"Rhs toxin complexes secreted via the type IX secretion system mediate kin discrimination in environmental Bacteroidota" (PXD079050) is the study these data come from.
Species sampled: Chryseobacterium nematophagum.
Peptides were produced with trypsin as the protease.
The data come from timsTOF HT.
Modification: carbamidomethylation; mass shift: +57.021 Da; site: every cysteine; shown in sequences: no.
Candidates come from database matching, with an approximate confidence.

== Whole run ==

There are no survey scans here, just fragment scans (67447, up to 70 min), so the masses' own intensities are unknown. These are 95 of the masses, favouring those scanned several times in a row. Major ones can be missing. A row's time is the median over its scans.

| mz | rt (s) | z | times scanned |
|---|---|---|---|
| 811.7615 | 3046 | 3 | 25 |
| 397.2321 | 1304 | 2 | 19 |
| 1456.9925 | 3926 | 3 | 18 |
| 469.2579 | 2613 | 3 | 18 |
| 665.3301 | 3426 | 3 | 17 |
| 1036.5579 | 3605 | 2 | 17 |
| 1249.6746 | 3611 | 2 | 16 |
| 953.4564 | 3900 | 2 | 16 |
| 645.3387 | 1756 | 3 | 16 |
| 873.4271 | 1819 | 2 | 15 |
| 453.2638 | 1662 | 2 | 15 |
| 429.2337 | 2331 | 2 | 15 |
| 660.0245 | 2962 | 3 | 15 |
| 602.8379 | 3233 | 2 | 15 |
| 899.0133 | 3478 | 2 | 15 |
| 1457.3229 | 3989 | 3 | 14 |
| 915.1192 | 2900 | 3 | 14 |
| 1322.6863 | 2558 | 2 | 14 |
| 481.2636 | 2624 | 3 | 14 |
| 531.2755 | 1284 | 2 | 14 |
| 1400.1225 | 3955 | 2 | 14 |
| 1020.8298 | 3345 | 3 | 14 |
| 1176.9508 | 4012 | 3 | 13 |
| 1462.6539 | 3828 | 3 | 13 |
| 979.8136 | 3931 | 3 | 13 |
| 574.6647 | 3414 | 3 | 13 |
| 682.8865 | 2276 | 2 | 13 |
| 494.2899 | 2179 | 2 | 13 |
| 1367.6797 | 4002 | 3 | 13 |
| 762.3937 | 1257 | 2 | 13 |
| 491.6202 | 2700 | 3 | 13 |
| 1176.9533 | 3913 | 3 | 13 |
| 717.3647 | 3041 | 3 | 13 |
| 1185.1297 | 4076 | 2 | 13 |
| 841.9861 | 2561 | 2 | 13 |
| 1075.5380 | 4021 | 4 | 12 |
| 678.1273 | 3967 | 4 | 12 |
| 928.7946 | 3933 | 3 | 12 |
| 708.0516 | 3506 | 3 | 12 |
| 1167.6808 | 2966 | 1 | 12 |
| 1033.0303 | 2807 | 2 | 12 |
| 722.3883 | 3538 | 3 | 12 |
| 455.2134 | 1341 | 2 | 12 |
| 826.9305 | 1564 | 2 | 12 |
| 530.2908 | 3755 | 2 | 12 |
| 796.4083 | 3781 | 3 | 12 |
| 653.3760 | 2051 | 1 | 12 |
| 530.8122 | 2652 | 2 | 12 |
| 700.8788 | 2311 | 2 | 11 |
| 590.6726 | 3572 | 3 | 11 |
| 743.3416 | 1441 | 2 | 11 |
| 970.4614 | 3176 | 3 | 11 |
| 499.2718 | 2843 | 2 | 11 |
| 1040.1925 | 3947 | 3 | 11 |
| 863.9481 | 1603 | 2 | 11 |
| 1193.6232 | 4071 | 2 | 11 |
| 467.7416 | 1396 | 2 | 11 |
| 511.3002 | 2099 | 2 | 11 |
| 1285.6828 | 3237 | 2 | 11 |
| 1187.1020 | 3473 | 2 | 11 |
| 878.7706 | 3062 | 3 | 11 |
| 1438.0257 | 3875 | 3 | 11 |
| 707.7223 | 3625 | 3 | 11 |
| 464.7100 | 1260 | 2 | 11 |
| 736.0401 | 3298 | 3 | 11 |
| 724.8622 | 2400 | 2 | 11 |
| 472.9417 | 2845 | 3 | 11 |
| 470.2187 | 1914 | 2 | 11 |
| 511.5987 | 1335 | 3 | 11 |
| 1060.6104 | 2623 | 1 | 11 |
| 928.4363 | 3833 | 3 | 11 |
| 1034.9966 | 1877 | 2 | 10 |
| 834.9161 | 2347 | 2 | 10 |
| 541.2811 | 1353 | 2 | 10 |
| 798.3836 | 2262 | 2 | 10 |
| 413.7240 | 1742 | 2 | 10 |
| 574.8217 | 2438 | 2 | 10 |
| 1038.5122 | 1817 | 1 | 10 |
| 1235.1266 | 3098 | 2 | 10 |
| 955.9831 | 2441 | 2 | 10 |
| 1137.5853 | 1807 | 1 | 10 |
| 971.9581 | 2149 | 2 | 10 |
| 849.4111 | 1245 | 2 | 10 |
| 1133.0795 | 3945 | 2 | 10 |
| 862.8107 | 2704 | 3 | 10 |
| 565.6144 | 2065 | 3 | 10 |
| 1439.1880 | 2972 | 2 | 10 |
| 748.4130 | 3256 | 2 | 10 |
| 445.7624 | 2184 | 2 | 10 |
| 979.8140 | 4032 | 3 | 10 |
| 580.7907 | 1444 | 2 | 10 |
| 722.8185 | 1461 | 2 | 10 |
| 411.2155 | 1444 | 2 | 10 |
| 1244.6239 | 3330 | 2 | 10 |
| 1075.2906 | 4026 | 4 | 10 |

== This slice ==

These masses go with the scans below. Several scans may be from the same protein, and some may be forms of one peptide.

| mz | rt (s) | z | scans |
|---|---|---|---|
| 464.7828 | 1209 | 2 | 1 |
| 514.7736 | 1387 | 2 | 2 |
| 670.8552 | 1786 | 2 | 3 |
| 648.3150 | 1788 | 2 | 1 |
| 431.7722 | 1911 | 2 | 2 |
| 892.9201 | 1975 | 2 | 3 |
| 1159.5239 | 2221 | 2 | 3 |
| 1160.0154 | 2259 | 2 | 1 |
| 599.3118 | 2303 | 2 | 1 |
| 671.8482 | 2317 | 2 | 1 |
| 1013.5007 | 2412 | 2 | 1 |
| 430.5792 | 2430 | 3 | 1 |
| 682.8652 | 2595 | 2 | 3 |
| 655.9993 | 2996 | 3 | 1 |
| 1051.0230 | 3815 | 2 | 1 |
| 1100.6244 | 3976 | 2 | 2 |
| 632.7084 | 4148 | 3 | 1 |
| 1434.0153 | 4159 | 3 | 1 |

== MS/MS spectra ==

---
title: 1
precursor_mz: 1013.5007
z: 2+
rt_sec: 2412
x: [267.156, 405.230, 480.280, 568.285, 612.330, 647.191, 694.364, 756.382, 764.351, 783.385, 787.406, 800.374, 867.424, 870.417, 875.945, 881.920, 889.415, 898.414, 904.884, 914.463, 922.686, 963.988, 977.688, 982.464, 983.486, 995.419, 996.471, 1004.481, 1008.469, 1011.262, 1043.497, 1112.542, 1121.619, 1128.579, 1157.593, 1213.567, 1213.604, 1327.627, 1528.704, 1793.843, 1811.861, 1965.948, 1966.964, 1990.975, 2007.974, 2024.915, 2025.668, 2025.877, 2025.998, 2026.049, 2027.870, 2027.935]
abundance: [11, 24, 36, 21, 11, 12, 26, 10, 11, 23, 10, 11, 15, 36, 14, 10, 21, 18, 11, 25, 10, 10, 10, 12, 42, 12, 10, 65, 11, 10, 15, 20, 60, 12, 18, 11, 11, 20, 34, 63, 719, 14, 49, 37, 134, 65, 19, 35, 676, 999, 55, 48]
Best hit: TLPSVNSNTELSSQYMVR
Confidence: confident, 99%
Marked peaks: 405.230 [y3], 480.280 [b5-H2O], 568.285 [y4], 612.330 [b6], 783.385 [y6], 870.417 [y7], 914.463 [b9], 983.486 [y8], 1004.481 [parent-H2O 2+], 1043.497 [b10], 1112.542 [y9], 1213.604 [y10], 1327.627 [y11], 1528.704 [y13], 1793.843 [y16-H2O], 1811.861 [y16], 2025.998 [parent]

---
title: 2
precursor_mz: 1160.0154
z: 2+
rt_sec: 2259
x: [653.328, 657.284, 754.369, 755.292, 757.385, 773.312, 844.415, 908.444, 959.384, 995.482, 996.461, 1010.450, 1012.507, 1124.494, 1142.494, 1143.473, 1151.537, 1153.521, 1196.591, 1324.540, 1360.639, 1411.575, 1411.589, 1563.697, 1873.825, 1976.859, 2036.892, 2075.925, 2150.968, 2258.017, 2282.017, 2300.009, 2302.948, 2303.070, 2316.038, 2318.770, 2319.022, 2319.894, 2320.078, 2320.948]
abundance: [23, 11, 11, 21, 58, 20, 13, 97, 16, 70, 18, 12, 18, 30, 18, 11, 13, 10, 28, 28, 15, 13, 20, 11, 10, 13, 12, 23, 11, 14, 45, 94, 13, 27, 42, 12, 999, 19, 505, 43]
Best hit: ENVGSGNN[Deamidated]WTTYSPGTGSFNTK
Confidence: possible, 50%
Not ruled out: ENVGSGN[Deamidated]NWTTYSPGTGSFNTK (unlikely, 35%)
Same sequence; the site is what is uncertain.
Marked peaks, assuming the first: 653.328 [y6], 754.369 [y7], 755.292 [b8-H2O], 773.312 [b8], 908.444 [y9], 959.384 [b9], 995.482 [y10], 1143.473 [b11-H2O], 1324.540 [b12], 1360.639 [y13], 1411.575 [b13], 1976.859 [y19], 2075.925 [y20], 2319.022 [parent]

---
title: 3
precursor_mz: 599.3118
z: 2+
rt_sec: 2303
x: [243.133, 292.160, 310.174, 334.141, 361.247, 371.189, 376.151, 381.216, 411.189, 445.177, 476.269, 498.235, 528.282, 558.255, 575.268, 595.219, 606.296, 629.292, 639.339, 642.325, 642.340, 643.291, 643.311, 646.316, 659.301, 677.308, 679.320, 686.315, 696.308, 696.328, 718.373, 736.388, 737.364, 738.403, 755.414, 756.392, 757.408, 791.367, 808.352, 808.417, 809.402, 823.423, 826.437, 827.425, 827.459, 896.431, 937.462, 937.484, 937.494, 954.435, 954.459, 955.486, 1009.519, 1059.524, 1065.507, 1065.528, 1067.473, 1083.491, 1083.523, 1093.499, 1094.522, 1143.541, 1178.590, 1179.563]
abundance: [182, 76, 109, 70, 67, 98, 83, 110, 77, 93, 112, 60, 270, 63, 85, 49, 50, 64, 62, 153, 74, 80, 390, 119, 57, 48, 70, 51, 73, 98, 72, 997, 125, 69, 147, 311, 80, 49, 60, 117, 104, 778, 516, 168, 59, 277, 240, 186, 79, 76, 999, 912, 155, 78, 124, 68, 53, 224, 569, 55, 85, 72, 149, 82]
Best hit: unidentified
Part of the spectrum fits: LEMSPYDLTK (2+), giving 243.133 [b2], 361.247 [y3], 476.269 [y4], 558.255 [b5], 639.339 [y5], 736.388 [y6], 823.423 [y7], 954.459 [y8]

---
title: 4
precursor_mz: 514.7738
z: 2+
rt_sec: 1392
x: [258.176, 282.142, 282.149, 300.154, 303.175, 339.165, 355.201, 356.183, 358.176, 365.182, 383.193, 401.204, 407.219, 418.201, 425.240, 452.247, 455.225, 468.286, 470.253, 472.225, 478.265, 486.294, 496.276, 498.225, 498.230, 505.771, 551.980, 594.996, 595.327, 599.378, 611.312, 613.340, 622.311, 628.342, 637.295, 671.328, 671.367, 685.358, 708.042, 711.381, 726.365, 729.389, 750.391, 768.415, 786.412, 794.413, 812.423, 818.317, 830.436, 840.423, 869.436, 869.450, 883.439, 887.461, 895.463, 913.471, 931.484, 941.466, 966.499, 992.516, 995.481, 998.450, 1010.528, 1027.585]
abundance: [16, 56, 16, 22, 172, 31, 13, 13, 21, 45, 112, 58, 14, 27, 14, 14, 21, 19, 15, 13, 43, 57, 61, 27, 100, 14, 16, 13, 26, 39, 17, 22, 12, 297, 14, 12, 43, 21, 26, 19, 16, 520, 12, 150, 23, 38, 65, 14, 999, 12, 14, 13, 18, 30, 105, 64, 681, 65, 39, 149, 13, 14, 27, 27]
Best hit: PTTTLPDGAR
Confidence: confident, 99%
Marked peaks: 282.142 [b3-H2O], 300.154 [b3], 303.175 [y3], 383.193 [b4-H2O], 401.204 [b4], 418.201 [y4], 496.276 [b5-H2O], 498.230 [y5-NH3], 505.771 [parent-H2O 2+], 611.312 [y6-NH3], 628.342 [y6], 711.381 [y7-H2O], 726.365 [b7], 729.389 [y7], 812.423 [y8-H2O], 830.436 [y8], 913.471 [y9-H2O], 931.484 [y9]

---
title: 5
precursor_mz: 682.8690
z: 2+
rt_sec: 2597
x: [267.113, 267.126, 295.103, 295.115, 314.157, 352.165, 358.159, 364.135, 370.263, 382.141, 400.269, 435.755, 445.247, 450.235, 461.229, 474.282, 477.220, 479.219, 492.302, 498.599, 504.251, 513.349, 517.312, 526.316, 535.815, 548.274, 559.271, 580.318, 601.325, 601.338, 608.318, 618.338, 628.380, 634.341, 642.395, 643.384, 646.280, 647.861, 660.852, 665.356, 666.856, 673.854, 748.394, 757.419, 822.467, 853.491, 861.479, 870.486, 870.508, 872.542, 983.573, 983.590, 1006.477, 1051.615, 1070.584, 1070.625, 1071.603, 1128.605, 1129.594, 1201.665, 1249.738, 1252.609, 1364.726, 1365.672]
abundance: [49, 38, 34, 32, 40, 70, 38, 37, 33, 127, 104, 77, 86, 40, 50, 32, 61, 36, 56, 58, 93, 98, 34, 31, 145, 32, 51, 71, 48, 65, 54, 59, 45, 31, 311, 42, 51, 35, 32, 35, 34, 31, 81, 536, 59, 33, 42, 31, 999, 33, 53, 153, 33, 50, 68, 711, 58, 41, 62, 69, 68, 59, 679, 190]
Best hit: YMSILDELPKR
Confidence: confident, 99%
Marked peaks: 267.113 [a2], 295.115 [b2], 358.159 [internal LDE], 364.135 [b3-H2O], 382.141 [b3], 400.269 [y3], 435.755 [y7 2+], 445.247 [internal MSIL], 477.220 [b4-H2O], 492.302 [y8 2+], 513.349 [y4], 535.815 [y9 2+], 580.318 [a5], 601.338 [y10 2+], 608.318 [b5], 642.395 [y5], 673.854 [parent-H2O 2+], 757.419 [y6], 853.491 [y7-NH3], 870.508 [y7], 983.590 [y8], 1070.625 [y9], 1201.665 [y10], 1364.726 [parent]

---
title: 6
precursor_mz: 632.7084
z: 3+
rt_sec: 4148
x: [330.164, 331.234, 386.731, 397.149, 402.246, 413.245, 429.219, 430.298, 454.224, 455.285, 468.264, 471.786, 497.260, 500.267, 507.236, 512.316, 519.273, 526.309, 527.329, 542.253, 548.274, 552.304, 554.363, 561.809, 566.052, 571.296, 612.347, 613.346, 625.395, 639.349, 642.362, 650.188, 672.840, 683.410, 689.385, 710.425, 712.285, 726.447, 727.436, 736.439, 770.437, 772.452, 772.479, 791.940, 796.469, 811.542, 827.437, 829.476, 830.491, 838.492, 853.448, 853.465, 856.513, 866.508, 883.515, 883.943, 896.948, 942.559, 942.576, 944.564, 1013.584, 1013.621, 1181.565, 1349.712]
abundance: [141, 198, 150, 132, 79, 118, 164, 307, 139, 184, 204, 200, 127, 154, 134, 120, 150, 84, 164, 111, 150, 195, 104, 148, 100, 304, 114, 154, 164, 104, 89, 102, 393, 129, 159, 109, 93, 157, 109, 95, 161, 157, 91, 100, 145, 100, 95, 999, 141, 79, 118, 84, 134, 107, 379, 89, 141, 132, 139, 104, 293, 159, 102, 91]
Best hit: SIEVLLDLALGNDIVIAK
Confidence: probable, 90%
Marked peaks: 330.164 [b3], 331.234 [y3], 386.731 [y7 2+], 430.298 [y4], 455.285 [internal IEVL], 471.786 [y9 2+], 612.347 [y12-H2O 2+], 770.437 [b7], 772.452 [y7], 829.476 [y8], 883.515 [b8], 942.559 [y9], 1013.584 [y10]

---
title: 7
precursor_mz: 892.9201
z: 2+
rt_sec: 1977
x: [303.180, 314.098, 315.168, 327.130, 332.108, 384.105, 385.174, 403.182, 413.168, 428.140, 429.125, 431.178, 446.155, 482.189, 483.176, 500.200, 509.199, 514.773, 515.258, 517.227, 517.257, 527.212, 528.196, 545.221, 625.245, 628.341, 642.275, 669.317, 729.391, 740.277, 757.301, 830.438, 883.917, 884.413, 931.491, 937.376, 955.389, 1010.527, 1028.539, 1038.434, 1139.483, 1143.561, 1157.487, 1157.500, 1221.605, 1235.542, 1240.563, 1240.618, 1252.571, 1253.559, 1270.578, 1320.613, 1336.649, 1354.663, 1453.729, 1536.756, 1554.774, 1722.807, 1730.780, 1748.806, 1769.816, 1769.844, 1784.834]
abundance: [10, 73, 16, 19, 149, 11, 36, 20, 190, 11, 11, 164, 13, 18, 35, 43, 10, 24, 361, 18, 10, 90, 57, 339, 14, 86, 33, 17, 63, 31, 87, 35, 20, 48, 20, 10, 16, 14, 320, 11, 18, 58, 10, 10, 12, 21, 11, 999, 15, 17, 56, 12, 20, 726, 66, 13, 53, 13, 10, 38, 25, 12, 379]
Against scan 4, this peptide measures about 756.29 Da heavier. The peaks in common include scan 4's y3, y6, y7, y8 and y9. Moved by the same mass: scan 4's b4 to 1157.500 (b11 here).
Best hit: DDTVNPDPTTTLPDGAR
Confidence: confident, 99%
Marked peaks: 303.180 [y3], 314.098 [b3-H2O], 315.168 [internal TVN], 327.130 [internal NPD], 332.108 [b3], 403.182 [a4], 413.168 [b4-H2O], 431.178 [b4], 514.773 [y10 2+], 515.258 [y5], 517.227 [a5], 527.212 [b5-H2O], 528.196 [b5-NH3], 545.221 [b5], 625.245 [b6-NH3], 628.341 [y6], 642.275 [b6], 669.317 [y13-NH3 2+], 729.391 [y7], 740.277 [b7-NH3], 757.301 [b7], 830.438 [y8], 883.917 [parent-H2O 2+], 884.413 [parent-NH3 2+], 931.491 [y9], 1010.527 [y10-H2O], 1028.539 [y10], 1038.434 [b10-H2O], 1139.483 [b11-H2O], 1143.561 [y11], 1157.500 [b11], 1240.618 [y12], 1252.571 [b12-H2O], 1253.559 [b12-NH3], 1270.578 [b12], 1336.649 [y13-H2O], 1354.663 [y13], 1453.729 [y14], 1536.756 [y15-H2O], 1554.774 [y15], 1784.834 [parent]

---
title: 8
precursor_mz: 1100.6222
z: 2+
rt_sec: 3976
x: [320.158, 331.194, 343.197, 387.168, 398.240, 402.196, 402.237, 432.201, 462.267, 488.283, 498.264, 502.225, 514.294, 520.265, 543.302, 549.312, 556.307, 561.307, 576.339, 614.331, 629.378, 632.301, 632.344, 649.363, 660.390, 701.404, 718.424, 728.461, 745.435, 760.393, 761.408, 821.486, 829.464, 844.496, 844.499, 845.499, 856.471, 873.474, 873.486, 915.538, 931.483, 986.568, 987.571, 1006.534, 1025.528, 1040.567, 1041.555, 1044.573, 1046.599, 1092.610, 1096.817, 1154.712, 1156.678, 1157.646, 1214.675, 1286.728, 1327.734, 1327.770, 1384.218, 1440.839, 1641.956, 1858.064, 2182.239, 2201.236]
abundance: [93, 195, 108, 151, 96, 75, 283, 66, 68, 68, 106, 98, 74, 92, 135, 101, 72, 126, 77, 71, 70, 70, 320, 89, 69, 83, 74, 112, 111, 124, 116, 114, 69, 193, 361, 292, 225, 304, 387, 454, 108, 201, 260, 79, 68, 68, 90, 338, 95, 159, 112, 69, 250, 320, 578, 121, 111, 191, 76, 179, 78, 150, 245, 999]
Best hit: LQTFAAQLLGIEAPVVFAPSK
Confidence: confident, 99%
Marked peaks: 331.194 [y3], 343.197 [b3], 402.237 [y4], 543.302 [b5-H2O], 549.312 [y5], 561.307 [b5], 614.331 [b6-H2O], 632.344 [b6], 760.393 [b7], 844.496 [y8], 856.471 [b8-NH3], 873.486 [b8], 915.538 [y9], 986.568 [b9], 1044.573 [y10], 1156.678 [b11], 1157.646 [y11], 1214.675 [y12], 1327.770 [y13], 1440.839 [y14], 1858.064 [y18]

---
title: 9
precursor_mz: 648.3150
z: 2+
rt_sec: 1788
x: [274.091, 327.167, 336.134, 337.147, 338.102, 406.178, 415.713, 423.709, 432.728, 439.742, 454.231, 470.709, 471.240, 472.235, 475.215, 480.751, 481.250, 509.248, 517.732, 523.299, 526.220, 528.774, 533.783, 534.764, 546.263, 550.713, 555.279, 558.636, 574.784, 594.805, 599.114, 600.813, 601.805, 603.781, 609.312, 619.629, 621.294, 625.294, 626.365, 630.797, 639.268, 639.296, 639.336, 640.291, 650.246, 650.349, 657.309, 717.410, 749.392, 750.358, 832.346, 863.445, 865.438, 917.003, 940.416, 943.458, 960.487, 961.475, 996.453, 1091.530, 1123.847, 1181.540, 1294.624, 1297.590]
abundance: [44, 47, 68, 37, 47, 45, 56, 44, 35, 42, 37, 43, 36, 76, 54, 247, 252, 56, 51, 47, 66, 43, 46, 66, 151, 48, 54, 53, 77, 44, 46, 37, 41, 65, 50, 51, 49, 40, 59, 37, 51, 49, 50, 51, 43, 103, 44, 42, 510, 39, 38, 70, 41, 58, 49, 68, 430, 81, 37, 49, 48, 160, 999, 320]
Best hit: FGMPNPEGYRK
Confidence: confident, 99%
Marked peaks: 336.134 [b3], 423.709 [y7-NH3 2+], 472.235 [y8-NH3 2+], 480.751 [y8 2+], 481.250 [y8 2+ M+1], 523.299 [y4], 546.263 [y9 2+], 574.784 [y10 2+], 639.296 [parent-H2O 2+], 749.392 [y6], 863.445 [y7], 943.458 [y8-NH3], 960.487 [y8], 1091.530 [y9]

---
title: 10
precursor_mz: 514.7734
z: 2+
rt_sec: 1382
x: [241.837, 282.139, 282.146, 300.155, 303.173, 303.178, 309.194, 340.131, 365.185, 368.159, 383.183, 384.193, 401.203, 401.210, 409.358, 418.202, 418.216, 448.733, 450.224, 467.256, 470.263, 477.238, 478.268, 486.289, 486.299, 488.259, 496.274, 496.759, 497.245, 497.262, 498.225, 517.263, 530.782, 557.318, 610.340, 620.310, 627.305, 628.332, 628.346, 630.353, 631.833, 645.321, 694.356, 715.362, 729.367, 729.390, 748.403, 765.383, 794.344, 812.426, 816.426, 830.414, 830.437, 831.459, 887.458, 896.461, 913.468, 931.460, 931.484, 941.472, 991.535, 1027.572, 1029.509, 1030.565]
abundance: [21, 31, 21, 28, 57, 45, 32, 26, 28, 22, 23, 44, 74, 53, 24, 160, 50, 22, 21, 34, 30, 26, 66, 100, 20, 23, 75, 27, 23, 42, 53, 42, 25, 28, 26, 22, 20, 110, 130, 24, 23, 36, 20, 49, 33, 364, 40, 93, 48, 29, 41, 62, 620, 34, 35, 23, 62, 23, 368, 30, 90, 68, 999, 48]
The same precursor as scan 4 and at about the same time. Shared peaks include scan 4's b3, b4, y3, y4, y6, y7, y8 and y9.
Best hit: PTTTLPDGAR
Confidence: confident, 99%
Marked peaks: 282.146 [b3-H2O], 300.155 [b3], 303.178 [y3], 401.203 [b4], 418.202 [y4], 496.274 [b5-H2O], 497.245 [y5-H2O], 628.346 [y6], 729.390 [y7], 765.383 [b8-H2O], 812.426 [y8-H2O], 830.437 [y8], 913.468 [y9-H2O], 931.484 [y9]

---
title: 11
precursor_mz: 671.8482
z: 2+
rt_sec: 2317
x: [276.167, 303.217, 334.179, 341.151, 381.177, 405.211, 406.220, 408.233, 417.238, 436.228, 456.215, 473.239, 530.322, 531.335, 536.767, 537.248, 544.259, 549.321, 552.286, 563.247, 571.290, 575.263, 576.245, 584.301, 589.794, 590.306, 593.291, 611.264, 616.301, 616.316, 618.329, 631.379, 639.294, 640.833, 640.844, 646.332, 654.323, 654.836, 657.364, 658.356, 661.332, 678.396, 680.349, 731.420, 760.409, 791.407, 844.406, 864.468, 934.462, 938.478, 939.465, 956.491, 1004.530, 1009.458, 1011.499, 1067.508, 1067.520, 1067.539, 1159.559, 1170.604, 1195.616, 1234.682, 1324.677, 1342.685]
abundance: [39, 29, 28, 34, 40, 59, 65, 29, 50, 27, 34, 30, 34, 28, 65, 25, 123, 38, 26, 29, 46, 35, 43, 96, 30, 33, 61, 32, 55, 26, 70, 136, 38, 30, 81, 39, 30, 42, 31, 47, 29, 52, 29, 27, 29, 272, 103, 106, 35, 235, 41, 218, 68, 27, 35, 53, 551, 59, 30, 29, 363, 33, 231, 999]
Best hit: FKEFCTLLER
Confidence: confident, 99%
Marked peaks: 276.167 [b2], 405.211 [b3], 417.238 [y3], 530.322 [y4], 552.286 [b4], 589.794 [y9-NH3 2+], 631.379 [y5], 791.407 [y6], 938.478 [y7], 1067.520 [y8], 1195.616 [y9], 1342.685 [parent]

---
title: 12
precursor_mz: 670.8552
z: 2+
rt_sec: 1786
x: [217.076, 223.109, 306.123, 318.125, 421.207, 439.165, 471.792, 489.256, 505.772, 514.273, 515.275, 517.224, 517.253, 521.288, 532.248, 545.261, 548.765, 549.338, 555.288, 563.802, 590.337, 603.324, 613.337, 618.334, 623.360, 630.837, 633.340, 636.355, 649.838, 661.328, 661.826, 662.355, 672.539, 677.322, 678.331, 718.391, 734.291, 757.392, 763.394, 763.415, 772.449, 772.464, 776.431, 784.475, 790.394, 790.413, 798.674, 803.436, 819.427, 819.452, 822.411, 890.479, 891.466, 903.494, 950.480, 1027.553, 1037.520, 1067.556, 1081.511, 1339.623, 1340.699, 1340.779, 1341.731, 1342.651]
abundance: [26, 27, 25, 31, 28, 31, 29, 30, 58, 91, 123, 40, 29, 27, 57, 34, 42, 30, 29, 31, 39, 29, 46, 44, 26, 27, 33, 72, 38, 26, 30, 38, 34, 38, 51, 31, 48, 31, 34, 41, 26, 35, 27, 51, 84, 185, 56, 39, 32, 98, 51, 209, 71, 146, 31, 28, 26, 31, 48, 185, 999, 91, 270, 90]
Best hit: DVVHATQAQMLK
Confidence: confident, 99%
Marked peaks: 514.273 [y9 2+], 532.248 [b10-H2O 2+], 555.288 [y10-NH3 2+], 563.802 [y10 2+], 590.337 [y5], 613.337 [y11 2+], 718.391 [y6], 819.427 [y7], 822.411 [b8], 890.479 [y8], 950.480 [b9], 1027.553 [y9], 1081.511 [b10], 1340.699 [parent]

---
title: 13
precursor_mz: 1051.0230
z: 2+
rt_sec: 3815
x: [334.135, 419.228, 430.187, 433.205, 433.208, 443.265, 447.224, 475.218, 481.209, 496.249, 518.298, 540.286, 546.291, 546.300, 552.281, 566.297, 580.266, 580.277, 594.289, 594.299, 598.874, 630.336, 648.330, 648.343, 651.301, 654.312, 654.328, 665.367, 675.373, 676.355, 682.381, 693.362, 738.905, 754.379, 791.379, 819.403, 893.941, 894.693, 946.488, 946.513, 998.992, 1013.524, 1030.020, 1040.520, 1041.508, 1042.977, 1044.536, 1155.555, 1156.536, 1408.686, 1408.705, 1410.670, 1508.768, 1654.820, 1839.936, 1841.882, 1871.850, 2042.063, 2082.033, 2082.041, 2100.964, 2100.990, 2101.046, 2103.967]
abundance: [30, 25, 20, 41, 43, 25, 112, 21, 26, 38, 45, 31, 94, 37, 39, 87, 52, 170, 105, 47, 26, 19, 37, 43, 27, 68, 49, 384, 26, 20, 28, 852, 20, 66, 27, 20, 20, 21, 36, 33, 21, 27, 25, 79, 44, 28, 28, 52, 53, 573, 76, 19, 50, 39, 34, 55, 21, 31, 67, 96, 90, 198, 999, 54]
Best hit: LFGEFVPGVDSWLSASYAR
Confidence: probable, 90%
Marked peaks: 419.228 [a4], 433.208 [internal GEFV], 447.224 [b4], 481.209 [internal FGEF], 496.249 [y4], 566.297 [a5], 594.289 [b5], 654.328 [y6], 665.367 [a6], 693.362 [b6], 754.379 [y14 2+], 819.403 [y15-NH3 2+], 946.513 [b9], 1040.520 [y9], 1155.555 [y10], 1408.686 [y13], 1654.820 [y15], 2101.046 [parent]

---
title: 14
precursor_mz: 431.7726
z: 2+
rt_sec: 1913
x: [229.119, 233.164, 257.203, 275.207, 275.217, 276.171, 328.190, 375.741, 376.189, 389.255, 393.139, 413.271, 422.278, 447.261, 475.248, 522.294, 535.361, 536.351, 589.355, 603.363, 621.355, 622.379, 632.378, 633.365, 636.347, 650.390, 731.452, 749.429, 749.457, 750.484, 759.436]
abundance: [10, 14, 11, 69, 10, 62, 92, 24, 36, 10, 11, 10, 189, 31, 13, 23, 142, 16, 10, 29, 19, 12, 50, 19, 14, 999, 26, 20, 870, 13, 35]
Best hit: IVDFLKK
Confidence: confident, 99%
Marked peaks: 275.207 [y2], 328.190 [b3], 376.189 [internal DFL], 389.255 [internal FLK], 447.261 [a4], 475.248 [b4], 535.361 [y4], 632.378 [y5-H2O], 633.365 [y5-NH3], 650.390 [y5], 731.452 [y6-H2O], 749.457 [y6]

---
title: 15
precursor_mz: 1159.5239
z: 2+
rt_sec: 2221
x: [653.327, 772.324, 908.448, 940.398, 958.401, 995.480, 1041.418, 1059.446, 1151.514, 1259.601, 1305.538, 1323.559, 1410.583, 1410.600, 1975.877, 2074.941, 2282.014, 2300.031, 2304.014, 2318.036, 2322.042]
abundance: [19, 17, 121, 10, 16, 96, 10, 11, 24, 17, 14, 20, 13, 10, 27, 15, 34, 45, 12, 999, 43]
Best hit: ENVGSGNNWTTYSPGTGSFNTK
Confidence: probable, 90%
Marked peaks: 653.327 [y6], 772.324 [b8], 908.448 [y9], 940.398 [b9-H2O], 958.401 [b9], 995.480 [y10], 1059.446 [b10], 1259.601 [y12], 1305.538 [b12-H2O], 1323.559 [b12], 1410.600 [b13], 1975.877 [y19], 2074.941 [y20], 2318.036 [parent]

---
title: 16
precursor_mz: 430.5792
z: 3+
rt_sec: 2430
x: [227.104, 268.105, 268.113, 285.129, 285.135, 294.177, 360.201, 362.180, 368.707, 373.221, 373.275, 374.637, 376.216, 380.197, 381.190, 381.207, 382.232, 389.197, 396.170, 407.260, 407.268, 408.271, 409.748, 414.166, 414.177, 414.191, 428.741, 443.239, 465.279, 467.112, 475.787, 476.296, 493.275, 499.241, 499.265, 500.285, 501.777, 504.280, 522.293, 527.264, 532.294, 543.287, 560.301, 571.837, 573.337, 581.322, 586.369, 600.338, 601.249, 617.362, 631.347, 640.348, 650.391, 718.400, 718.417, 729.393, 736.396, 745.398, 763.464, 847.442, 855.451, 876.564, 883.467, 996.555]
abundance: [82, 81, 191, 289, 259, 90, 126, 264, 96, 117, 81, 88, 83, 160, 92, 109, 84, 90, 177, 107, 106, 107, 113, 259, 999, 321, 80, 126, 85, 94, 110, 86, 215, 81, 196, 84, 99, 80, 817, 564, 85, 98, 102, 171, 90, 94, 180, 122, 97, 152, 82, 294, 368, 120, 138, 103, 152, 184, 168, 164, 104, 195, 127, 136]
Best hit: FHELIKDFLK
Confidence: confident, 99%
Marked peaks: 285.135 [b2], 376.216 [b6-NH3 2+], 382.232 [y6 2+], 396.170 [b3-H2O], 407.268 [y3], 414.177 [b3], 493.275 [internal HELI], 499.265 [a4], 504.280 [y4-H2O], 522.293 [y4], 527.264 [b4], 571.837 [y9 2+], 640.348 [b5], 650.391 [y5], 763.464 [y6], 876.564 [y7], 883.467 [b7]

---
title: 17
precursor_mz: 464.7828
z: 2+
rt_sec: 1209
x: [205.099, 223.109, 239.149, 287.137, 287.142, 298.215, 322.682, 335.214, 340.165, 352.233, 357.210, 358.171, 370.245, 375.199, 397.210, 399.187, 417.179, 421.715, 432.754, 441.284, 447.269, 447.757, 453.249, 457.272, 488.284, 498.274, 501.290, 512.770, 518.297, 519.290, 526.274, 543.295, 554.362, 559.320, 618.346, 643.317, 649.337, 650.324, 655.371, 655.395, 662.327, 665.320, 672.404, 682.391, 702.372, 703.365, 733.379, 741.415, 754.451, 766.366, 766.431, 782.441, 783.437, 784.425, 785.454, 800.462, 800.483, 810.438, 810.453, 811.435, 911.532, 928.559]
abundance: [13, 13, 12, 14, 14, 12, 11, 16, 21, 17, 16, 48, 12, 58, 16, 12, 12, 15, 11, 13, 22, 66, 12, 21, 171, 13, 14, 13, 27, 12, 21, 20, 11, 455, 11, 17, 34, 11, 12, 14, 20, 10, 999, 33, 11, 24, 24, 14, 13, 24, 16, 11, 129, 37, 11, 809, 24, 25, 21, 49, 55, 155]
Best hit: not identified

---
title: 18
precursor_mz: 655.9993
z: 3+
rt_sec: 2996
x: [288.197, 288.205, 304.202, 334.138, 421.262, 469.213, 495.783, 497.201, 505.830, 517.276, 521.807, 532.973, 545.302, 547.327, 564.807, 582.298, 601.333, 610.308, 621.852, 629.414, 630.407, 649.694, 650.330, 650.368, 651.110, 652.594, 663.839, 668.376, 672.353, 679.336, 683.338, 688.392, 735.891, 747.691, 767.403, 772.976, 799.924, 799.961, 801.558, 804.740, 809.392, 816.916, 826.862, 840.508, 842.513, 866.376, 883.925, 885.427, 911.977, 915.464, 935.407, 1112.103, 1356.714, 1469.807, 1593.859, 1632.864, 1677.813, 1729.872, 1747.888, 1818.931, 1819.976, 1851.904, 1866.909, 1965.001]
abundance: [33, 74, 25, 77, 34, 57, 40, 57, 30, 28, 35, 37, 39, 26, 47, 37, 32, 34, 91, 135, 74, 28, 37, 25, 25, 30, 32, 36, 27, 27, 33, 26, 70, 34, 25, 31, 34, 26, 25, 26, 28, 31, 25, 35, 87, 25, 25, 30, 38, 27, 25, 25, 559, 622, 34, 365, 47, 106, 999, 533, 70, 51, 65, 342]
Best hit: FADYIDLIEREPTDLR
Confidence: confident, 99%
Marked peaks: 288.205 [y2], 334.138 [b3], 497.201 [b4], 564.807 [y9 2+], 601.333 [y5], 610.308 [b10-NH3 2+], 650.330 [parent-NH3 3+], 683.338 [b11 2+], 1356.714 [y11], 1469.807 [y12], 1632.864 [y13], 1729.872 [y14-H2O], 1747.888 [y14], 1818.931 [y15]

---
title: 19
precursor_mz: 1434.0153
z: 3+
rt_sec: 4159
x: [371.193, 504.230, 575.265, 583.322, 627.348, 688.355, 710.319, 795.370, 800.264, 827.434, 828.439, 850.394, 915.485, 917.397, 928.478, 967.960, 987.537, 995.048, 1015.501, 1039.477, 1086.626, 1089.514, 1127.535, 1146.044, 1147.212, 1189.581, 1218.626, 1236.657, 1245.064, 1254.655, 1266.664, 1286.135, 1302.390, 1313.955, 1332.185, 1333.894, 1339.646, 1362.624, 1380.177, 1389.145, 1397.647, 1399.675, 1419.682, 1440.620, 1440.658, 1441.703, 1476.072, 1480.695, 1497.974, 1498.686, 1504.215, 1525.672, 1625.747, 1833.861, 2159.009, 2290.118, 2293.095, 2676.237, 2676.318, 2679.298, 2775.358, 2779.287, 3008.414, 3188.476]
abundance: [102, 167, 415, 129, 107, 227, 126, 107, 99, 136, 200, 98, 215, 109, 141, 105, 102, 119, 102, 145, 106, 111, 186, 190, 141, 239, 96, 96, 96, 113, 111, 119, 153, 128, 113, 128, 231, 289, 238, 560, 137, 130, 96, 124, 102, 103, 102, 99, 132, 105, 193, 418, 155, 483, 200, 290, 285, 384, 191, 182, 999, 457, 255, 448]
Best hit: RPCFIYYQAYPEMITGSVISDAIVTMCSMNIIAGELDA
Confidence: probable, 90%
Marked peaks: 371.193 [internal IAGE], 504.230 [y5], 575.265 [y6], 688.355 [y7], 915.485 [y9], 1039.477 [b17 2+], 1362.624 [b10], 1504.215 [b26 2+], 1525.672 [y14], 2159.009 [b18-H2O], 2290.118 [b19], 2293.095 [y22-NH3], 2676.318 [b23], 2775.358 [b24]

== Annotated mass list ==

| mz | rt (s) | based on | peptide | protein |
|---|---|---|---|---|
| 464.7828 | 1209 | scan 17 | unknown | - |
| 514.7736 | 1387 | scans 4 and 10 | PTTTLPDGAR | Fibronectin type III domain-containing protein (A0A3M7L8R7) |
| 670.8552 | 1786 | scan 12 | DVVHATQAQMLK | Bifunctional aconitate hydratase 2/2-methylisocitrate dehydratase (A0A3M7LES2) |
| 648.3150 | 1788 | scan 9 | FGMPNPEGYRK | accA |
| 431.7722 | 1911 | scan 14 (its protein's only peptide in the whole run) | IVDFLKK | Nucleotidyltransferase family protein (A0A3M7TCS5) (rests on one peptide) |
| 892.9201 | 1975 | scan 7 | DDTVNPDPTTTLPDGAR | Fibronectin type III domain-containing protein (A0A3M7L8R7) |
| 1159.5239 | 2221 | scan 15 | ENVGSGNNWTTYSPGTGSFNTK | Fibronectin type III domain-containing protein (A0A3M7L8R7) |
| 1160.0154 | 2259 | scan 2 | ENVGSGNN[Deamidated]WTTYSPGTGSFNTK (site uncertain) | Fibronectin type III domain-containing protein (A0A3M7L8R7) |
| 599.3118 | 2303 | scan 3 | unknown | - |
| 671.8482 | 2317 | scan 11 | FKEFCTLLER | nuoD |
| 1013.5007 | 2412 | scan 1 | TLPSVNSNTELSSQYMVR | TonB-dependent receptor (A0A3M7TKK6) |
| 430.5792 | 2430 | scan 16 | FHELIKDFLK | nuoD |
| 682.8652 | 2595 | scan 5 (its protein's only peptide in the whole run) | YMSILDELPKR | Patatin (A0A3M7LDJ7) (rests on one peptide) |
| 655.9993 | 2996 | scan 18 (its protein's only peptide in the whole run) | FADYIDLIEREPTDLR | Cupin-like domain-containing protein (A0A3M7TFQ9) (rests on one peptide) |
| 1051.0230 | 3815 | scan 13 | LFGEFVPGVDSWLSASYAR | TonB-dependent receptor (A0A3M7TKK6) |
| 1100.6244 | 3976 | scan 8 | LQTFAAQLLGIEAPVVFAPSK | Bifunctional aconitate hydratase 2/2-methylisocitrate dehydratase (A0A3M7LES2) |
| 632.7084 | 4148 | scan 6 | SIEVLLDLALGNDIVIAK | Bifunctional aconitate hydratase 2/2-methylisocitrate dehydratase (A0A3M7LES2) |
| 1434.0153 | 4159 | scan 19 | RPCFIYYQAYPEMITGSVISDAIVTMCSMNIIAGELDA | nuoD |

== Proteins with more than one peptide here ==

- Scans 1 and 13: 2 peptides of TonB-dependent receptor (D1631_11300, A0A3M7TKK6). These scans cover residues 74-91 and 567-585 of its 731 residues.
- Scans 2, 4, 7, 10 and 15: 3 peptides of Fibronectin type III domain-containing protein (D1632_13490, A0A3M7L8R7). These scans cover residues 168-184 and 417-438 of its 709 residues.
- Scans 6, 8 and 12: 3 peptides of Bifunctional aconitate hydratase 2/2-methylisocitrate dehydratase (D1632_00965, A0A3M7LES2). These scans cover residues 101-118, 376-396 and 585-596 of its 925 residues.
- Scans 11, 16 and 19: 3 peptides of NADH-quinone oxidoreductase subunit D (nuoD, A0A3M7LFQ2). These scans cover residues 184-193, 199-208 and 370-407 of its 407 residues.